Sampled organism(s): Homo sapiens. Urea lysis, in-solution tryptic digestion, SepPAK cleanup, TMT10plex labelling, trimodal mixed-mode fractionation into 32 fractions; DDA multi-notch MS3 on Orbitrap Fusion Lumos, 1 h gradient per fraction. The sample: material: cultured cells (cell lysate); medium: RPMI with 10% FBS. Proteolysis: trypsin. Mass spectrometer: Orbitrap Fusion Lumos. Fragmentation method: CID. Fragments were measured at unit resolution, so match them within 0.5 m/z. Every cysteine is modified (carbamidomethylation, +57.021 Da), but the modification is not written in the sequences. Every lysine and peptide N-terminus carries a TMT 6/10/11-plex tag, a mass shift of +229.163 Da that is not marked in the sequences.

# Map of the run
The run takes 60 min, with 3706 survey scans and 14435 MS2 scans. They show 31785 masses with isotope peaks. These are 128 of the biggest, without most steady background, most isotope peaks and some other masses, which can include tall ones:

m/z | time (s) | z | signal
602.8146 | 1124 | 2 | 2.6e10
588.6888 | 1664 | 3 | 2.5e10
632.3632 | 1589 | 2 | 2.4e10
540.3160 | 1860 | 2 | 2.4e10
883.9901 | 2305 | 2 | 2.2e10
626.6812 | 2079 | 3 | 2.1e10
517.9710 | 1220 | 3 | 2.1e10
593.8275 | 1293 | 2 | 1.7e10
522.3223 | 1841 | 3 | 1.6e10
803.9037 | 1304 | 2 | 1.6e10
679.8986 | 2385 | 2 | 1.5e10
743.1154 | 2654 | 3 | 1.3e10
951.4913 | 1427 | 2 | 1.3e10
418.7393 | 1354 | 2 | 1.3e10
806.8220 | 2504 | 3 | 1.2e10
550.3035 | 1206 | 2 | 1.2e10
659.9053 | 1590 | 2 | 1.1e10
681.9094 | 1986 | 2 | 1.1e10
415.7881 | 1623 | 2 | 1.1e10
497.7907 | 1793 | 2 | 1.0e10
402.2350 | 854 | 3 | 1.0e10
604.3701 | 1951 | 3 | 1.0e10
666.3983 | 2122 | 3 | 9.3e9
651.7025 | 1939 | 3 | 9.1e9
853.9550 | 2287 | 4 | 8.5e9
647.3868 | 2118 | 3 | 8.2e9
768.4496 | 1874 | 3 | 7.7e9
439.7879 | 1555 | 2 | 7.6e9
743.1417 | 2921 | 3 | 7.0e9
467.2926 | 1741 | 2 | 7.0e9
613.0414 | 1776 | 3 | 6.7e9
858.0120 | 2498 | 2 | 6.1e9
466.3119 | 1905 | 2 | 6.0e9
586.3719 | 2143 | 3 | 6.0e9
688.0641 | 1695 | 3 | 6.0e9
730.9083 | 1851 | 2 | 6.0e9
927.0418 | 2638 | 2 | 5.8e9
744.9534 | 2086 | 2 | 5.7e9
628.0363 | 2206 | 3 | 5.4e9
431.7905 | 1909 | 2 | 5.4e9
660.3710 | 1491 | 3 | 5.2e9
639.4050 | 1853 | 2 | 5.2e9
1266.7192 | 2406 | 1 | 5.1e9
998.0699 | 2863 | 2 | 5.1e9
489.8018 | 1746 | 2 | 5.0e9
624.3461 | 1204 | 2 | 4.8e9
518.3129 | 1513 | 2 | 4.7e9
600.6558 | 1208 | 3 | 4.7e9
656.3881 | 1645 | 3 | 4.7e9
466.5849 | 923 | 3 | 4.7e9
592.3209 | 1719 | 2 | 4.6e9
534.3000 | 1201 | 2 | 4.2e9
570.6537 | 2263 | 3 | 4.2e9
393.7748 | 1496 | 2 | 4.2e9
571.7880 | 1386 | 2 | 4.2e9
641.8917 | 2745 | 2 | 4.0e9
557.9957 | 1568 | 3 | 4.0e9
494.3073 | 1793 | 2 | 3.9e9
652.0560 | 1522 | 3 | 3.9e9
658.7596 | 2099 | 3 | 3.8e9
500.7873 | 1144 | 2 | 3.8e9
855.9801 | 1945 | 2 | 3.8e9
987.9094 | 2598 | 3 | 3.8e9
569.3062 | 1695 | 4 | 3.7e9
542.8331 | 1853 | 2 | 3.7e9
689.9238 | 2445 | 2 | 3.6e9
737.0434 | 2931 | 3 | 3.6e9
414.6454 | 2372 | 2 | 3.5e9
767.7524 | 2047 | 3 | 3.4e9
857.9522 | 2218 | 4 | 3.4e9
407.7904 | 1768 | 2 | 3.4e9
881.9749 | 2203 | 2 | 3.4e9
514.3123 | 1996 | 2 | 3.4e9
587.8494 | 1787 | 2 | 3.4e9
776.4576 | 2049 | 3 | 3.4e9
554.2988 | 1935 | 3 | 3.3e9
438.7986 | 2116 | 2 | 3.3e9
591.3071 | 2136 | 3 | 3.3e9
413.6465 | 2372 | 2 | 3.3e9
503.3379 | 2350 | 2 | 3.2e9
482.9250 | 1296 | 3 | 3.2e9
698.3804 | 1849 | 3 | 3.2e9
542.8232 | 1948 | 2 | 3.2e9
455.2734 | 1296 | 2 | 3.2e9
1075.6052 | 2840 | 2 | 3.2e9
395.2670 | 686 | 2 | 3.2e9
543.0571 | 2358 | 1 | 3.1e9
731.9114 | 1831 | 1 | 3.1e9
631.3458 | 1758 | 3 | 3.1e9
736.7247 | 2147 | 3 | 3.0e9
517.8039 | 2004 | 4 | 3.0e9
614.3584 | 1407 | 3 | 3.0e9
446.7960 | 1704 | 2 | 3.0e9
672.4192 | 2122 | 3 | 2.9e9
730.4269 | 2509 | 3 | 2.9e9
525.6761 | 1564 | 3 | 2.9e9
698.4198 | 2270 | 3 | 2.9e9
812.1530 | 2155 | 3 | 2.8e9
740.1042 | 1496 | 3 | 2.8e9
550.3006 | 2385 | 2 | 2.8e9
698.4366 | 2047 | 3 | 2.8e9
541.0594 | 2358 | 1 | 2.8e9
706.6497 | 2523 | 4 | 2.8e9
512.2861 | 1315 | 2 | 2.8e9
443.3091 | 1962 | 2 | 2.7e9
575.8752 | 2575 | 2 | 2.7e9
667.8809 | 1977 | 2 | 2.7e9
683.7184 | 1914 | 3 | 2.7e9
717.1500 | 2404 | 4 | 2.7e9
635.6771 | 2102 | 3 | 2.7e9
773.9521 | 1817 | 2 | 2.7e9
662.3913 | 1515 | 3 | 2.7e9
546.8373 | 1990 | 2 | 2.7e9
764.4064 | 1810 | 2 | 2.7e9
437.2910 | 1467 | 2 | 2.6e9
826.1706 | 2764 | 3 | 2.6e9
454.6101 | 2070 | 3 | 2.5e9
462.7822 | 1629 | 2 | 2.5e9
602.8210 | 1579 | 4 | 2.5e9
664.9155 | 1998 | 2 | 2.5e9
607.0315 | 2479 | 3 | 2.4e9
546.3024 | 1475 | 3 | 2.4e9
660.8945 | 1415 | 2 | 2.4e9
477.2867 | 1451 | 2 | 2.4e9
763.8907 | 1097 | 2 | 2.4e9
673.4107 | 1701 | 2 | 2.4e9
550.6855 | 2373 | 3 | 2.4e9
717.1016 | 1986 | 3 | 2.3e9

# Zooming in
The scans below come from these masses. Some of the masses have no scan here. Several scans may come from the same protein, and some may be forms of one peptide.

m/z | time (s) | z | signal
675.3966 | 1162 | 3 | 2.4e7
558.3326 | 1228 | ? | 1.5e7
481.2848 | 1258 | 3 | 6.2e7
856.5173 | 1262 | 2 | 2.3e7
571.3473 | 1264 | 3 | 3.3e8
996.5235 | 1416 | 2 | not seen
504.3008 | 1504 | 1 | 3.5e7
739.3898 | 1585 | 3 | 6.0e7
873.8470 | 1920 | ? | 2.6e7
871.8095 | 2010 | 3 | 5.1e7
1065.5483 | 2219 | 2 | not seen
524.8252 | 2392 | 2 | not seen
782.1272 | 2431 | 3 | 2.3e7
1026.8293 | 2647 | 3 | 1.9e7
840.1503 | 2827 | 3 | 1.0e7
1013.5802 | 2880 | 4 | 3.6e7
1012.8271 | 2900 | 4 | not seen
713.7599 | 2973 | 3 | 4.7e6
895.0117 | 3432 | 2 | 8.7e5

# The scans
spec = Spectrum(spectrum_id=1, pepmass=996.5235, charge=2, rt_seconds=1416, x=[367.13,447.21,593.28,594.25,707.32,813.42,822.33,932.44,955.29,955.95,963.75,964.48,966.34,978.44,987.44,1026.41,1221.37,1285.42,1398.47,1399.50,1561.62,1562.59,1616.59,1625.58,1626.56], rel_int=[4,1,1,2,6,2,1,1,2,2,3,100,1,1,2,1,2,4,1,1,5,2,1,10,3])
Annotation: {"y2": 447.21, "y3": 594.25, "y4": 707.32, "y5": 822.33, "y7": 1026.41, "y13": 1625.58, "y13++": 813.42, "b1": 367.13, "b3": 593.28, "b7": 966.34, "b10": 1285.42, "b11": 1398.47, "b13": 1616.59, "prec-H2O++": 987.44, "y13 isotope": 1626.56}
Potential peptides:
1) HPESNTAGM(+15.99)DIFAK - almost certain
From: Chloride intracellular channel protein 4 (CLIC4, Q9Y696)

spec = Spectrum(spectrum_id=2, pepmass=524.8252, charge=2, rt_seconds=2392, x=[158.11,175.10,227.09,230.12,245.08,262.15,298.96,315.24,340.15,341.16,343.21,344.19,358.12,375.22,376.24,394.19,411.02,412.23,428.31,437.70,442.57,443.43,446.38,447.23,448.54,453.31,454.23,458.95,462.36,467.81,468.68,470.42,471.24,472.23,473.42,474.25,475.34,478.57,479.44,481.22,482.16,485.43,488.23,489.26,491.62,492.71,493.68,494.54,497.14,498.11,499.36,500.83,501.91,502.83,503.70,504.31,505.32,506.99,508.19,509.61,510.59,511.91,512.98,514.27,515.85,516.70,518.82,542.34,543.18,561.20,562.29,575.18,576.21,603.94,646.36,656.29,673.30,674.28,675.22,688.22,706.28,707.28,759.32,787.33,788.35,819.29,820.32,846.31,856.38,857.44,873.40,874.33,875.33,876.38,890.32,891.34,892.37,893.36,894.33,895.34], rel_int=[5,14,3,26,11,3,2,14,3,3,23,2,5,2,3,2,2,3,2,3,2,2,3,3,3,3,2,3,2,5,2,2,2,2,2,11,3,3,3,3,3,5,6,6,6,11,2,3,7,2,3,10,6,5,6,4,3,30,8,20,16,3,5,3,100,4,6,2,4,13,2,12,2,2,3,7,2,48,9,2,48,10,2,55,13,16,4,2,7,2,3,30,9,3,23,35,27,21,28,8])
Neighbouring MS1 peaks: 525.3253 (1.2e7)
Annotation: {"y1": 175.10, "y2": 262.15, "y3": 375.22, "y4": 488.23, "y5": 575.18, "y6": 706.28, "b1": 343.21, "b2": 474.25, "b3": 561.20, "b4": 674.28, "b5": 787.33, "b6": 874.33, "y3-NH3": 358.12, "y6-H2O": 688.22, "b3-H2O": 543.18, "b4-H2O": 656.29, "b6-H2O": 856.38, "a1": 315.24, "y2-NH3 or y4++": 245.08, "prec-H2O++": 515.85, "b2 isotope": 475.34, "b3 isotope": 562.29, "y5 isotope": 576.21, "b4 isotope": 675.22, "y6 isotope": 707.28, "b5 isotope": 788.35, "b6-H2O isotope": 857.44, "b6 isotope": 875.33}
Potential peptides:
1) IMSLLSR - almost certain
From: DNA topoisomerase 2-binding protein 1 (TOPBP1, Q92547)

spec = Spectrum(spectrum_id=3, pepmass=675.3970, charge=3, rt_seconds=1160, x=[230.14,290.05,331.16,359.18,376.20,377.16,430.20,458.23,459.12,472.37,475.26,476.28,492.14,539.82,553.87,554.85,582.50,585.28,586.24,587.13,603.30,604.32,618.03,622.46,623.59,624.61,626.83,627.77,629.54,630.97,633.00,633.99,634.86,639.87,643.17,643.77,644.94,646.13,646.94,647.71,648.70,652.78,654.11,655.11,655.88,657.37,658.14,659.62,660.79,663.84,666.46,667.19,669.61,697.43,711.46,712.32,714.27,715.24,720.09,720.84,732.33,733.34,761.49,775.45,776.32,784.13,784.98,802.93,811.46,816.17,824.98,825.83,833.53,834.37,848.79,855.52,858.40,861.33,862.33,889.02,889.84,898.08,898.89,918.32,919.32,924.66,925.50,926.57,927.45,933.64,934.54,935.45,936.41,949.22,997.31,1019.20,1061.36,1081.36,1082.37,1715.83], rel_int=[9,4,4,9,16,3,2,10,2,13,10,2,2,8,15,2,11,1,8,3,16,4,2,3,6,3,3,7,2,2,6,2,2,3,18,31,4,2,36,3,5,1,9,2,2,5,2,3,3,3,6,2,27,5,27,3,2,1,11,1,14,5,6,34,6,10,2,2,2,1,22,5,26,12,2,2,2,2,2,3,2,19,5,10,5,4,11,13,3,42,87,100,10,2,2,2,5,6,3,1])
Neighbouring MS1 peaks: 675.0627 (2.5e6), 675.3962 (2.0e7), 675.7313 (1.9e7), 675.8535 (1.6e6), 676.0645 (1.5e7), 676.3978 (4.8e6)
Annotation: {"y1": 376.20, "y2": 475.26, "y3": 603.30, "y4": 732.33, "y5": 861.33, "y6": 918.32, "y7": 1081.36, "y8++": 720.09, "y9++": 784.13, "y10++": 833.53, "b1": 359.18, "b2": 458.23, "b3": 586.24, "b4++": 472.37, "b5++": 553.87, "b6++": 582.50, "b7++": 646.94, "b8++": 711.46, "b9++": 775.45, "b10++": 824.98, "b4-H2O": 925.50, "b4-NH3": 926.57, "a1": 331.16, "a2": 430.20, "prec-H2O+++": 669.61, "y1 isotope": 377.16, "b2 isotope": 459.12, "y2 isotope": 476.28, "b3 isotope": 587.13, "y3 isotope": 604.32, "y4 isotope": 733.34, "y5 isotope": 862.33, "y6 isotope": 919.32, "b4-NH3 isotope": 927.45, "y7 isotope": 1082.37}
Potential peptides:
1) EVQKYGEEQVK - almost certain
From: F-BAR domain only protein 2 (FCHO2, Q0JRZ9)

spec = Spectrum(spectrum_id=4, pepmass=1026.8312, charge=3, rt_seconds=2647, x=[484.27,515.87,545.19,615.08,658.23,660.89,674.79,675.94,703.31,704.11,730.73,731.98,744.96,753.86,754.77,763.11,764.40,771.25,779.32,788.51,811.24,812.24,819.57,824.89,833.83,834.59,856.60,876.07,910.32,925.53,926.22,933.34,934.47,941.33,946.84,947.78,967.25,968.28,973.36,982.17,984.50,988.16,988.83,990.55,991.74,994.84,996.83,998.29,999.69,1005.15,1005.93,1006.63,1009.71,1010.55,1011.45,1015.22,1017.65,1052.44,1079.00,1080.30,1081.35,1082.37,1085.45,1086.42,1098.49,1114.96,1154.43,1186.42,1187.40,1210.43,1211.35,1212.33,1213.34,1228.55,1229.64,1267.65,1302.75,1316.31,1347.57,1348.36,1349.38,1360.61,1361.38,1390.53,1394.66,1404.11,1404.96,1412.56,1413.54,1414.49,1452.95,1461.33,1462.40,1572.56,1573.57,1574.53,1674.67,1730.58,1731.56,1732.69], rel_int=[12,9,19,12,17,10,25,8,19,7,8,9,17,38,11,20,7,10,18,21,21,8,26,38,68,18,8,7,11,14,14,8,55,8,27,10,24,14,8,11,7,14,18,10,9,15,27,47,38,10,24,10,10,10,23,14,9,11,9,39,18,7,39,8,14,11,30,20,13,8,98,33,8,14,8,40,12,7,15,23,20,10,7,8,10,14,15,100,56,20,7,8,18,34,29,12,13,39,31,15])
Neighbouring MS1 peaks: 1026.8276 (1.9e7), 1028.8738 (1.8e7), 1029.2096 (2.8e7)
Annotation: {"y4": 545.19, "y5": 658.23, "y6": 771.25, "y8": 941.33, "y9": 998.29, "y10": 1085.45, "y11": 1186.42, "y13": 1412.56, "y14": 1572.56, "y16": 1730.58, "y17++": 934.47, "y18++": 999.69, "b5": 763.11, "b6": 910.32, "b7": 967.25, "b8": 1080.30, "b9": 1211.35, "b10": 1348.36, "b10++": 674.79, "b11++": 703.31, "b12++": 753.86, "b13++": 833.83, "b15++": 946.84, "b20++": 1154.43, "b22++": 1267.65, "b23++": 1347.57, "b24++": 1404.11, "b25++": 1452.95, "b4-NH3": 615.08, "b13-H2O++": 824.89, "b7 isotope": 968.28, "b8 isotope": 1081.35, "y10 isotope": 1086.42, "y11 isotope": 1187.40, "b9 isotope": 1212.33, "b10 isotope": 1349.38, "y13 isotope": 1413.54, "y14 isotope": 1573.57, "y16 isotope": 1731.56}
Potential peptides:
1) ACGNMFGLMHGTCPETSGGLLICLPR - almost certain
From: Selenide, water dikinase 1 (SEPHS1, P49903)

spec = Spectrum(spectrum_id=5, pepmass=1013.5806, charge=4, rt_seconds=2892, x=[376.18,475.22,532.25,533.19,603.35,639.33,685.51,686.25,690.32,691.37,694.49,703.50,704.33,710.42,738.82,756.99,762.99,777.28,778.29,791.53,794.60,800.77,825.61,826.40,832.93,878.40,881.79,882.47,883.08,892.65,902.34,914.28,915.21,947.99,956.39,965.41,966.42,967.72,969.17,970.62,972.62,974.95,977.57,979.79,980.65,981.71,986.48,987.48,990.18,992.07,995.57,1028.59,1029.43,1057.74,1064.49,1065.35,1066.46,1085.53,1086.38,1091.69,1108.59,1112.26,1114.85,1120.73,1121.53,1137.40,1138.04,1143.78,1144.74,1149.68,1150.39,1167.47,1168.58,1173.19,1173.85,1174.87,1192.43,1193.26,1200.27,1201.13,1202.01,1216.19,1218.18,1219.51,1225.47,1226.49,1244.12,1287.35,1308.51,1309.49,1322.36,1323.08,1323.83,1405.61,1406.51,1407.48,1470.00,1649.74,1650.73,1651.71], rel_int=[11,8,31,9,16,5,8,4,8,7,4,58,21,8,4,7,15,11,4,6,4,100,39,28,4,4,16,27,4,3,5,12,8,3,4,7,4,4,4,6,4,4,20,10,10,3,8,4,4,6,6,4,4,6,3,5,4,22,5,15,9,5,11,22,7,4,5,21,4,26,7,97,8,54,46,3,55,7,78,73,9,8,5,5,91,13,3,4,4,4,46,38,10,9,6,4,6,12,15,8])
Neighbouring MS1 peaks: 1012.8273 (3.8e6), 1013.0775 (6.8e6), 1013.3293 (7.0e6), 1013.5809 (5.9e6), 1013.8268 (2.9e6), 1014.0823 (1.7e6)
Annotation: {"y1": 376.18, "y3": 532.25, "y4": 603.35, "y7": 878.40, "y8": 965.41, "y12": 1405.61, "y12++": 703.50, "y14": 1649.74, "y14++": 825.61, "y21++": 1173.85, "b16+++": 710.42, "b18++": 1143.78, "b18+++": 762.99, "b19++": 1200.27, "b19+++": 800.77, "b21++": 1322.36, "b22+++": 914.28, "b24+++": 979.79, "b27+++": 1091.69, "b28+++": 1120.73, "b29+++": 1149.68, "b30+++": 1173.19, "b31+++": 1192.43, "b32+++": 1225.47, "y5 or b4-H2O": 690.32, "y6 or y13++": 777.28, "y28+++ or b27-H2O+++": 1085.53, "y3 isotope": 533.19, "y8 isotope": 966.42, "y12 isotope": 1406.51, "y14 isotope": 1650.73}
Potential peptides:
1) DLLHSGPGKLPQTPLDTGIPFPPVFSTSSAGVK picked at isotope +3 - almost certain
From: Lysine-specific demethylase 3B (KDM3B, Q7LBC6)

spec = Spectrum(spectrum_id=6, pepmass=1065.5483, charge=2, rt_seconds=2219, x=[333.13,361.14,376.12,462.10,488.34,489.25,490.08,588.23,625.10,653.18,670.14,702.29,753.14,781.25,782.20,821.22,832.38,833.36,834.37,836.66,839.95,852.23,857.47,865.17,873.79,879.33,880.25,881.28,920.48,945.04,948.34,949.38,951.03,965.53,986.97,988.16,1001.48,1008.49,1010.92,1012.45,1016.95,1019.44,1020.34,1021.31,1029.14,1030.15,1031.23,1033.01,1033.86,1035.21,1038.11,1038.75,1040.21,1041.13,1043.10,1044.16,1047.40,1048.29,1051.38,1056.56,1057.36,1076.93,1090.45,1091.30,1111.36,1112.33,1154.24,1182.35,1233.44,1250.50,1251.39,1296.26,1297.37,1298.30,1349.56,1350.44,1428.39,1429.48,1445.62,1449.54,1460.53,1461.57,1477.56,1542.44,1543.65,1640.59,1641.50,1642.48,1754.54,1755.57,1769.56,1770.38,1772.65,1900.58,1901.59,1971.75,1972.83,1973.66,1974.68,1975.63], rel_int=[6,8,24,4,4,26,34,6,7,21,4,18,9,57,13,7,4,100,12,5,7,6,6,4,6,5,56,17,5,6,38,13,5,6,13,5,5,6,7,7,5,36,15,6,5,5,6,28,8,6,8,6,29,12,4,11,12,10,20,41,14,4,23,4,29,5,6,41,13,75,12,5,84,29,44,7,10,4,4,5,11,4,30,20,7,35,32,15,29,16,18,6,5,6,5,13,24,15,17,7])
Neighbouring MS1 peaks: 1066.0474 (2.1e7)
Annotation: {"y1": 376.12, "y2": 489.25, "y3": 588.23, "y4": 702.29, "y5": 833.36, "y6": 948.34, "y7": 1019.44, "y8": 1090.45, "y9": 1250.50, "y10": 1349.56, "y11": 1477.56, "y12": 1640.59, "b1": 361.14, "b2": 490.08, "b3": 653.18, "b4": 781.25, "b5": 880.25, "b6": 1040.21, "b7": 1111.36, "b8": 1182.35, "b9": 1297.37, "b10": 1428.39, "b11": 1542.44, "b13": 1754.54, "y7-H2O": 1001.48, "y9-NH3": 1233.44, "y11-NH3": 1460.53, "a1": 333.13, "a2": 462.10, "a3": 625.10, "a4": 753.14, "a5": 852.23, "a6": 1012.45, "prec-H2O++": 1056.56, "b4 isotope": 782.20, "y5 isotope": 834.37, "b5 isotope": 881.28, "y6 isotope": 949.38, "y7 isotope": 1020.34, "b6 isotope": 1041.13, "y8 isotope": 1091.30, "b7 isotope": 1112.33, "y9 isotope": 1251.39, "b9 isotope": 1298.30, "y10 isotope": 1350.44, "b10 isotope": 1429.48, "y11-NH3 isotope": 1461.57, "b13 isotope": 1755.57}
Potential peptides:
1) MEYQVCAADMNVLK - almost certain
From: Threonine synthase-like 1 (THNSL1, Q8IYQ7)

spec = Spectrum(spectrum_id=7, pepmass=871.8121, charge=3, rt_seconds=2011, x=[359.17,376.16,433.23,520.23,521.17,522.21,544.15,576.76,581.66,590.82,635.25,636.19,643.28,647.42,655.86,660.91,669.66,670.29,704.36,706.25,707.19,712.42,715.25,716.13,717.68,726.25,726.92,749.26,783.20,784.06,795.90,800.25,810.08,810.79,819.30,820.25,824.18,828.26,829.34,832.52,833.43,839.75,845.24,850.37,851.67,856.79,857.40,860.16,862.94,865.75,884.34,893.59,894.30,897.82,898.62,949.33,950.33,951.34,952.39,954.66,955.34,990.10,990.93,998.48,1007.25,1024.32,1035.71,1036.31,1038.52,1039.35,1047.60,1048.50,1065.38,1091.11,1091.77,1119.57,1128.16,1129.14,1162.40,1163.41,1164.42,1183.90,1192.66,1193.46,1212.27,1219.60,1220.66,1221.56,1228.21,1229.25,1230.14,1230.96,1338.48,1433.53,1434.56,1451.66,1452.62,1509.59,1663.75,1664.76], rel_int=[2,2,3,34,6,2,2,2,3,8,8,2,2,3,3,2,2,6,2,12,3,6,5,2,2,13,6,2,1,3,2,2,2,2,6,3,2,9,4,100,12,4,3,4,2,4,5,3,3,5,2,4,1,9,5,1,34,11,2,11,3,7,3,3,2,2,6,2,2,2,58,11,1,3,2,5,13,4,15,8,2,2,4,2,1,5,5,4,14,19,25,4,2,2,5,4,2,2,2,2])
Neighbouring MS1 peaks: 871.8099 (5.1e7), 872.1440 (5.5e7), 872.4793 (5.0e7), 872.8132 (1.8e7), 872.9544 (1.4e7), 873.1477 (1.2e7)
Annotation: {"y1": 376.16, "y2": 433.23, "y3": 520.23, "y4": 635.25, "y5": 706.25, "y6": 819.30, "y7": 950.33, "y9": 1162.40, "y12": 1433.53, "y15++": 893.59, "y20++": 1128.16, "b3": 544.15, "b5": 715.25, "b6": 828.26, "b11++": 669.66, "b12": 1451.66, "b12++": 726.25, "b14": 1663.75, "b14++": 832.52, "b15++": 897.82, "b16++": 954.66, "b17++": 990.10, "b18++": 1047.60, "y3 isotope": 521.17, "y4 isotope": 636.19, "y5 isotope": 707.19, "b5 isotope": 716.13, "y6 isotope": 820.25, "b6 isotope": 829.34, "y7 isotope": 951.34, "b12 isotope": 1452.62, "b14 isotope": 1664.76}
Potential peptides:
1) EGQGNLPVRGTIPDMIADSGK - almost certain
From: NEDD8-activating enzyme E1 regulatory subunit (NAE1, Q13564)

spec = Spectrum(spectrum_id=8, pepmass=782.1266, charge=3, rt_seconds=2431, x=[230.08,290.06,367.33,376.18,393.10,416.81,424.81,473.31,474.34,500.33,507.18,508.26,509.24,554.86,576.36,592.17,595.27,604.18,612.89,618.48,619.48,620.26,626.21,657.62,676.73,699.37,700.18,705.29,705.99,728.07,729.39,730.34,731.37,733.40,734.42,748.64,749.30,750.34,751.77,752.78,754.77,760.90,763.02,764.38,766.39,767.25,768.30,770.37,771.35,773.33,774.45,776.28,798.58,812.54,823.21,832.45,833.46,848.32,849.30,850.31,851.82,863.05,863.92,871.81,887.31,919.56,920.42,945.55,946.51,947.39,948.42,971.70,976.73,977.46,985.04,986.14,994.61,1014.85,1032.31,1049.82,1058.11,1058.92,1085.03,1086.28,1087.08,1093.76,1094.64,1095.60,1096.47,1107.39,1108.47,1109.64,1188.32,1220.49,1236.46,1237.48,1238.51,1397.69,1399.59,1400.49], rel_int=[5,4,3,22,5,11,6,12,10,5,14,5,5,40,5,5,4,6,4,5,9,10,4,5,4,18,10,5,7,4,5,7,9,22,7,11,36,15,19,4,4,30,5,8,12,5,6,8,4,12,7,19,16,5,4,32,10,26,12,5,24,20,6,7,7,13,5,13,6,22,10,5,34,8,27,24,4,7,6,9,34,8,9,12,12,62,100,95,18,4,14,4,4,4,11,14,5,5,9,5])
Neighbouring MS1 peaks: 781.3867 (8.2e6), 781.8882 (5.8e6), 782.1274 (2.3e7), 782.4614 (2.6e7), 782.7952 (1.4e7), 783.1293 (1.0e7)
Annotation: {"y1": 376.18, "y2": 733.40, "y3": 832.45, "y3++": 416.81, "y4": 945.55, "y4++": 473.31, "y5": 1108.47, "y6++": 619.48, "y7": 1397.69, "y7++": 699.37, "y9++": 798.58, "y10++": 863.05, "y11++": 919.56, "y12++": 976.73, "b1": 393.10, "b2": 507.18, "b3": 620.26, "b4": 749.30, "b5": 848.32, "b6": 947.39, "b7": 1107.39, "b8": 1236.46, "b9": 1399.59, "b12++": 985.04, "a3": 592.17, "prec-H2O+++": 776.28, "b2 isotope": 508.26, "y2 isotope": 734.42, "b4 isotope": 750.34, "y3 isotope": 833.46, "b5 isotope": 849.30, "y4 isotope": 946.51, "b6 isotope": 948.42, "y5 isotope": 1109.64, "b9 isotope": 1400.49}
Potential peptides:
1) YNIEVVCEYIVKK - almost certain
From: Eukaryotic translation initiation factor 2 subunit 3B (EIF2S3B, Q2VIR3) (or a close relative)

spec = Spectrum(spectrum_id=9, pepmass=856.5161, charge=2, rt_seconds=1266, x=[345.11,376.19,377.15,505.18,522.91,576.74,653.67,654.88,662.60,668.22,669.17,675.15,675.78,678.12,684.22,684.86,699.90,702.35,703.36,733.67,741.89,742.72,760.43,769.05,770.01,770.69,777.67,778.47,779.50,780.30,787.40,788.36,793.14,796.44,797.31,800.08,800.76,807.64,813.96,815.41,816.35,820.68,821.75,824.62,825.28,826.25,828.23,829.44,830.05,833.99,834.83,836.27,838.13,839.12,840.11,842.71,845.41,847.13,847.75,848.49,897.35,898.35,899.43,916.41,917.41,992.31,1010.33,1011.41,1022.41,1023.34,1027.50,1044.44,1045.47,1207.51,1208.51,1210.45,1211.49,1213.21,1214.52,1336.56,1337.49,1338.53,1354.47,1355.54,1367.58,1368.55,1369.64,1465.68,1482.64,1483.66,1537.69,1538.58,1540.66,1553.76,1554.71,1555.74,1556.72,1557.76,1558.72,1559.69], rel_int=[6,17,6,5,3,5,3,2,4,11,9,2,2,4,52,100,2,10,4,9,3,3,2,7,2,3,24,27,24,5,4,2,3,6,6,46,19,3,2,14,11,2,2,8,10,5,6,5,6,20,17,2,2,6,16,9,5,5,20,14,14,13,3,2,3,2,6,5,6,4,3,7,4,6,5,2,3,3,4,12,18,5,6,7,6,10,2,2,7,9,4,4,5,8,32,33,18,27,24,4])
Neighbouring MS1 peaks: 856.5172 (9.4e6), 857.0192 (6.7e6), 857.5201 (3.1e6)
Annotation: {"y1": 376.19, "y2": 505.18, "y3": 668.22, "y4": 796.44, "y5": 897.35, "y7++": 684.86, "b1": 345.11, "b2": 702.35, "b3": 815.41, "b4": 916.41, "b5": 1044.44, "b6": 1207.51, "b7": 1336.56, "b5-NH3": 1027.50, "a3": 787.40, "y1 isotope": 377.15, "b2 isotope": 703.36, "b5 isotope": 1045.47, "b6 isotope": 1208.51}
Potential peptides:
1) DKITQYEK - almost certain
From: Eukaryotic translation initiation factor 3 subunit J (EIF3J, O75822)

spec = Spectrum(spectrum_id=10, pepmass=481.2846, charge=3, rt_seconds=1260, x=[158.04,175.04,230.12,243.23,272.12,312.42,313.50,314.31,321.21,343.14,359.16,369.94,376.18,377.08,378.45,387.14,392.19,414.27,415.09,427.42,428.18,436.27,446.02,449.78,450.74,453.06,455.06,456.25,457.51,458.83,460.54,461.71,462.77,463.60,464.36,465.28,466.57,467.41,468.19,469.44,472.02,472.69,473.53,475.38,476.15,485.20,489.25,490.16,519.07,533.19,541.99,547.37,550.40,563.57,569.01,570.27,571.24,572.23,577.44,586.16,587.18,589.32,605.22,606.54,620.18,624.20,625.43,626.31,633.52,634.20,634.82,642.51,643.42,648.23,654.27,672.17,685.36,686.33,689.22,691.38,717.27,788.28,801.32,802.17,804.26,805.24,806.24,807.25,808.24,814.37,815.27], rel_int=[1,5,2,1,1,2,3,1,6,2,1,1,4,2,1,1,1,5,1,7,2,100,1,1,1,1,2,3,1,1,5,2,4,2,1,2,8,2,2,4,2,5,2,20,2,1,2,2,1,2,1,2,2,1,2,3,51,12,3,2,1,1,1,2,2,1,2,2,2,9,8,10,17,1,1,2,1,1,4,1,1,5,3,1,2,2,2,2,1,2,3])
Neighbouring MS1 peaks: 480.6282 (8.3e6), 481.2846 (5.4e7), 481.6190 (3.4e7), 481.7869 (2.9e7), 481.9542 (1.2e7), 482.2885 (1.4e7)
Annotation: {"y1": 175.04, "y5++": 321.21, "y7++": 436.27, "b2": 456.25, "b3": 571.24, "b5": 801.32, "b8++": 577.44, "b9++": 634.20, "prec-H2O+++": 475.38, "b3 isotope": 572.23, "b5 isotope": 802.17}
Potential peptides:
1) LLDTERPVNR - almost certain
From: Extracellular sulfatase Sulf-2 (SULF2, Q8IWU5)

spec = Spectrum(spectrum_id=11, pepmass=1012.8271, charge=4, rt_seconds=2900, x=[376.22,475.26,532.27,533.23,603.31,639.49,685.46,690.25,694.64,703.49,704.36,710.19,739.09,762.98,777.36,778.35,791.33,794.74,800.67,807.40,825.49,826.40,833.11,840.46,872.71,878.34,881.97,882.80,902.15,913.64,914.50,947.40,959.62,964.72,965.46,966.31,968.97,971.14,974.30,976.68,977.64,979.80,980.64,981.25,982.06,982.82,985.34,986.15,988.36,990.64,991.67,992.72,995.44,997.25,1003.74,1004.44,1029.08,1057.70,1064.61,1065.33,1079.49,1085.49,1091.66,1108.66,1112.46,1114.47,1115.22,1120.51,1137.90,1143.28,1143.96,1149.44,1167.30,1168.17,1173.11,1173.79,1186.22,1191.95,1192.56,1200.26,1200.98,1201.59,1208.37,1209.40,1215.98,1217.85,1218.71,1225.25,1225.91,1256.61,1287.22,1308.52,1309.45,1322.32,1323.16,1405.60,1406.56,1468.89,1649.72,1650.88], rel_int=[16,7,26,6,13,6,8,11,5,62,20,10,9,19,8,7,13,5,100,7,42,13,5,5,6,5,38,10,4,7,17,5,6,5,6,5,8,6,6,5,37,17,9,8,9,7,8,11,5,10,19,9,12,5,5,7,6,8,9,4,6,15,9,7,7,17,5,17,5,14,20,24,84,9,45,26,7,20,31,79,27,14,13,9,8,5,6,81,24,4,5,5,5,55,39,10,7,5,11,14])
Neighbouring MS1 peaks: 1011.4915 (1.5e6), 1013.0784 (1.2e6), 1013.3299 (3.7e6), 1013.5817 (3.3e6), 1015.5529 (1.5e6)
Annotation: {"y1": 376.22, "y3": 532.27, "y4": 603.31, "y5": 690.25, "y7": 878.34, "y8": 965.46, "y9": 1112.46, "y12": 1405.60, "y12++": 703.49, "y14": 1649.72, "y14++": 825.49, "b10++": 739.09, "b16++": 1064.61, "b16+++": 710.19, "b18++": 1143.96, "b18+++": 762.98, "b19++": 1200.26, "b19+++": 800.67, "b21++": 1322.32, "b22+++": 914.50, "b24++": 1468.89, "b24+++": 979.80, "b26+++": 1057.70, "b27+++": 1091.66, "b28+++": 1120.51, "b29+++": 1149.44, "b30+++": 1173.11, "b32+++": 1225.25, "b21+++ or y15++": 881.97, "y28+++ or b27-H2O+++": 1085.49, "y3 isotope": 533.23, "y8 isotope": 966.31, "y12 isotope": 1406.56, "y14 isotope": 1650.88}
Potential peptides:
1) DLLHSGPGKLPQTPLDTGIPFPPVFSTSSAGVK - almost certain
From: Lysine-specific demethylase 3B (KDM3B, Q7LBC6)

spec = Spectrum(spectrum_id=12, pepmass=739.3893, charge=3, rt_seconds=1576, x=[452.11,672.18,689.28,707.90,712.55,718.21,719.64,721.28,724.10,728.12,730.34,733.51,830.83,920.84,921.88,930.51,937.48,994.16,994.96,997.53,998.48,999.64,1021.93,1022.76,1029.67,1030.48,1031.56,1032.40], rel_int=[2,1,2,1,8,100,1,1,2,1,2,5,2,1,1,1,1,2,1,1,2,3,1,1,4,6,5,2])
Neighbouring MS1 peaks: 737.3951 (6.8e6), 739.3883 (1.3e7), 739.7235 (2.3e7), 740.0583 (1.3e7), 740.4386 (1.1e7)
Annotation: {"y7++": 712.55}
Potential peptides:
1) AMEMTWNNM(+15.99)EKK - about even
2) AMEM(+15.99)TWNNMEKK - less likely
3) AM(+15.99)EMTWNNMEKK - less likely
These differ only in where the modification sits.
From: Nucleolar transcription factor 1 (UBTF, P17480)

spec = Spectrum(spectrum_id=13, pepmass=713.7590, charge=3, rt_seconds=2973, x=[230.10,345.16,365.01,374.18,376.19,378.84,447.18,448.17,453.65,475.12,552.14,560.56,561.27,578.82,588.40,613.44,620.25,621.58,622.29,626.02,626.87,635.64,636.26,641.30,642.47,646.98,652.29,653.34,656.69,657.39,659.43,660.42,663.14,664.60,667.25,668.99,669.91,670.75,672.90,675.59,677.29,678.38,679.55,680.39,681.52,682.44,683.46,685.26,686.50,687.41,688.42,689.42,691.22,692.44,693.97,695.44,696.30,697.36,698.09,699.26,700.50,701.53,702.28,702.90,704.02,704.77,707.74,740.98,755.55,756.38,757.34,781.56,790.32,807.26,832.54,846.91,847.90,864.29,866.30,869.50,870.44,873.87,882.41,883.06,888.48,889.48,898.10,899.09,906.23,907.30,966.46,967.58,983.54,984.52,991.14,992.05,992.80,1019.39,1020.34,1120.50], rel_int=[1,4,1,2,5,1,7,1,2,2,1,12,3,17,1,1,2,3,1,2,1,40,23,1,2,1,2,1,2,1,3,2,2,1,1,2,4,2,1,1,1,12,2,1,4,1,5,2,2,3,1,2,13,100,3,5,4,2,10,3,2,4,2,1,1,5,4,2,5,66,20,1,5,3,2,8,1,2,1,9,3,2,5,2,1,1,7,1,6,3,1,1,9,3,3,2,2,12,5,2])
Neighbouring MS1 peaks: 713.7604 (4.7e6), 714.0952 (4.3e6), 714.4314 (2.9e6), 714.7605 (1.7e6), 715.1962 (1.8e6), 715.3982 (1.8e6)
Annotation: {"y1": 376.19, "y2": 447.18, "y4": 659.43, "y5": 756.38, "y6": 869.50, "y7": 983.54, "y8++": 560.56, "y14++": 898.10, "b1": 345.16, "b5": 807.26, "b7": 1019.39, "b8++": 578.82, "b9++": 635.64, "b10++": 692.44, "b13++": 846.91, "b14++": 882.41, "y2 isotope": 448.17, "y4 isotope": 660.42, "y5 isotope": 757.34, "y6 isotope": 870.44, "y7 isotope": 984.52, "b7 isotope": 1020.34}
Potential peptides:
1) N(+0.98)EVSFVIHNLPVLAK - almost certain
From: Selenide, water dikinase 1 (SEPHS1, P49903)

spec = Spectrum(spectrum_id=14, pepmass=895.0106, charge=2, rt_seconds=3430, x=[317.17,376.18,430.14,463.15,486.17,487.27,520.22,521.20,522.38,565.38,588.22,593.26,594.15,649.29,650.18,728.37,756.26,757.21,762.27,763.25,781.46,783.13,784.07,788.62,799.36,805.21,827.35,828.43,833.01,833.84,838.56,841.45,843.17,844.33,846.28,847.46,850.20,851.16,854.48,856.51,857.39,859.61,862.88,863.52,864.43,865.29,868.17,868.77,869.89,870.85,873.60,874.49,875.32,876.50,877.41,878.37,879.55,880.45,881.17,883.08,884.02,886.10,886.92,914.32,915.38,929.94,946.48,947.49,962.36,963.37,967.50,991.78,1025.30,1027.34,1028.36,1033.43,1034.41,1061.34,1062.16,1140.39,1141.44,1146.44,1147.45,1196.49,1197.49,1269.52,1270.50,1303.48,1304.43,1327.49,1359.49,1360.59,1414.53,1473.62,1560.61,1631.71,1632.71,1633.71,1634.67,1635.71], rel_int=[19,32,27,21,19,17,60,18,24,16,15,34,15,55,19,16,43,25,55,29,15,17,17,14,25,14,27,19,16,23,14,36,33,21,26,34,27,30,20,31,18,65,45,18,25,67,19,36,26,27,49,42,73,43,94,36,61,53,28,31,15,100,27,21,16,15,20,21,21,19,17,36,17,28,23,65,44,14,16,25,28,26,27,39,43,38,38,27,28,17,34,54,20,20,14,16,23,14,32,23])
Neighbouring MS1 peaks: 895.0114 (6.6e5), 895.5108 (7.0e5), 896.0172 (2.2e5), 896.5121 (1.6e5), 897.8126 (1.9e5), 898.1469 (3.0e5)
Annotation: {"y4": 486.17, "y6": 728.37, "y7": 875.32, "y8": 962.36, "y9": 1033.43, "y10": 1196.49, "y11": 1359.49, "b1": 317.17, "b2": 430.14, "b3": 593.26, "b4": 756.26, "b5": 827.35, "b6": 914.32, "b7": 1061.34, "b9": 1303.48, "a3": 565.38, "a5": 799.36, "prec-H2O++": 886.10, "b3 isotope": 594.15, "b4 isotope": 757.21, "y7 isotope": 876.50, "b6 isotope": 915.38, "y9 isotope": 1034.41}
Potential peptides:
1) SLYYASFLEVLVR - almost certain
From: Eukaryotic translation initiation factor 3 subunit J (EIF3J, O75822)

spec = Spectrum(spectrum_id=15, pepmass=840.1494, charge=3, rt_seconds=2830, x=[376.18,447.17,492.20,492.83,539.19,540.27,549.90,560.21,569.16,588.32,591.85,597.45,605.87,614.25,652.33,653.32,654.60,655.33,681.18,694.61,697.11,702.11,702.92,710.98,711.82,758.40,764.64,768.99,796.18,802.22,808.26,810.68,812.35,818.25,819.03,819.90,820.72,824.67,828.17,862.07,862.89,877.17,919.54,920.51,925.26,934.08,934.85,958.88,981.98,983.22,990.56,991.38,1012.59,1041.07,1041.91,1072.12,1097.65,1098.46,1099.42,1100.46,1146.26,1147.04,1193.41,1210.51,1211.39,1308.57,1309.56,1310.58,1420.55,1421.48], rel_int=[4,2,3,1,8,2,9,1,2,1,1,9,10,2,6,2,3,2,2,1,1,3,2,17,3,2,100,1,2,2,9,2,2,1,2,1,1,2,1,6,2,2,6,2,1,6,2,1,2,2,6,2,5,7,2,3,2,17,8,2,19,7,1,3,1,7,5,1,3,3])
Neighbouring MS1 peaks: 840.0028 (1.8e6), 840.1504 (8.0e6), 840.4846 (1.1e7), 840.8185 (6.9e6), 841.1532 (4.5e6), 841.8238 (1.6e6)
Annotation: none made
Potential peptides: none found

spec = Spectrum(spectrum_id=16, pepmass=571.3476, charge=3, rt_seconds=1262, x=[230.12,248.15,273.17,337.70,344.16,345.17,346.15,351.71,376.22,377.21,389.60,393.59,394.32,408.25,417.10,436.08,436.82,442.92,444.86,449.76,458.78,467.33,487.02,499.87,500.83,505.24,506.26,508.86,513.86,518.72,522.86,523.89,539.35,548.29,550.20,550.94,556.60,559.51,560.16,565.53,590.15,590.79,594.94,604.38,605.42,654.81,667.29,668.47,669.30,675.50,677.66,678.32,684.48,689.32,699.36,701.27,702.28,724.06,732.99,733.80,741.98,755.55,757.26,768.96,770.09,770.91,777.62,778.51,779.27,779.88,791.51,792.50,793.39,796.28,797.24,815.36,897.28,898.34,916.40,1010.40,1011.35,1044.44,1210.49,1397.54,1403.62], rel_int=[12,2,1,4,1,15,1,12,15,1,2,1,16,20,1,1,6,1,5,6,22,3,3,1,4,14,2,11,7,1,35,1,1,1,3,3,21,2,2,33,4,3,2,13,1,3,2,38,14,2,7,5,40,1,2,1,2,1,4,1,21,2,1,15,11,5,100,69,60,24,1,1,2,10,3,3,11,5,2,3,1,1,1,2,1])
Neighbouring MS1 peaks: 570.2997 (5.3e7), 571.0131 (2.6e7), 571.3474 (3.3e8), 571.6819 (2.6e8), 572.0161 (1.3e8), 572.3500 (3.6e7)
The same neutral mass as scan 9, in a different charge state and at about the same time. The peaks in common include scan 9's b1, b3, y1, y2, y3, y4, y5 and y7++.
Annotation: {"y1": 376.22, "y2": 505.24, "y3": 668.47, "y4": 796.28, "y5": 897.28, "y6": 1010.40, "y7++": 684.48, "b1": 345.17, "b2++": 351.71, "b3": 815.36, "b3++": 408.25, "b4++": 458.78, "b5++": 522.86, "b6++": 604.38, "b5-H2O++": 513.86, "prec-H2O+++": 565.53, "y1 isotope": 377.21, "y2 isotope": 506.26, "y3 isotope": 669.30, "y4 isotope": 797.24, "y5 isotope": 898.34, "y6 isotope": 1011.35}
Potential peptides:
1) DKITQYEK - almost certain
From: Eukaryotic translation initiation factor 3 subunit J (EIF3J, O75822)

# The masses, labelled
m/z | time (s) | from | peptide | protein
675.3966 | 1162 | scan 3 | EVQKYGEEQVK | FCHO2
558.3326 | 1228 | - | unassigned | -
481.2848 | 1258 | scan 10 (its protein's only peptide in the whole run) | LLDTERPVNR | SULF2 (rests on one peptide)
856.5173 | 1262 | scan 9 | DKITQYEK | EIF3J
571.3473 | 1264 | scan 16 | DKITQYEK | EIF3J
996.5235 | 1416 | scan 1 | HPESNTAGM(+15.99)DIFAK | CLIC4
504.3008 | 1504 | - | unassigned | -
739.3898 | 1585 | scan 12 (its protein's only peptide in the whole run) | AMEMTWNNM(+15.99)EKK (site uncertain) | UBTF (rests on one peptide)
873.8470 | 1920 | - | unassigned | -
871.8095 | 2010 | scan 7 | EGQGNLPVRGTIPDMIADSGK | NAE1
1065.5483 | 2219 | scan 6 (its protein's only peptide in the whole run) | MEYQVCAADMNVLK | THNSL1 (rests on one peptide)
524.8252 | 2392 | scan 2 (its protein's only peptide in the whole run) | IMSLLSR | TOPBP1 (rests on one peptide)
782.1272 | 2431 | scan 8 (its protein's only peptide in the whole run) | YNIEVVCEYIVKK | EIF2S3B (or a close relative) (rests on one peptide)
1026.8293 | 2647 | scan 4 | ACGNMFGLMHGTCPETSGGLLICLPR | SEPHS1
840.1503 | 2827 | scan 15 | unassigned | -
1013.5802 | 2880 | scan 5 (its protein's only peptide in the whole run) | DLLHSGPGKLPQTPLDTGIPFPPVFSTSSAGVK picked at isotope +3 | KDM3B (rests on one peptide)
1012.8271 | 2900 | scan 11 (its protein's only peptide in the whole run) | DLLHSGPGKLPQTPLDTGIPFPPVFSTSSAGVK | KDM3B (rests on one peptide)
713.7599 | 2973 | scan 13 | N(+0.98)EVSFVIHNLPVLAK | SEPHS1
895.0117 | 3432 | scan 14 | SLYYASFLEVLVR | EIF3J

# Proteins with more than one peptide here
- Scans 4 and 13: 2 peptides of Selenide, water dikinase 1 (SEPHS1, P49903). These scans cover residues 284-298 and 305-330 of its 392 residues.
- Scans 9, 14 and 16: 2 peptides of Eukaryotic translation initiation factor 3 subunit J (EIF3J, O75822). These scans cover residues 165-185 of its 258 residues.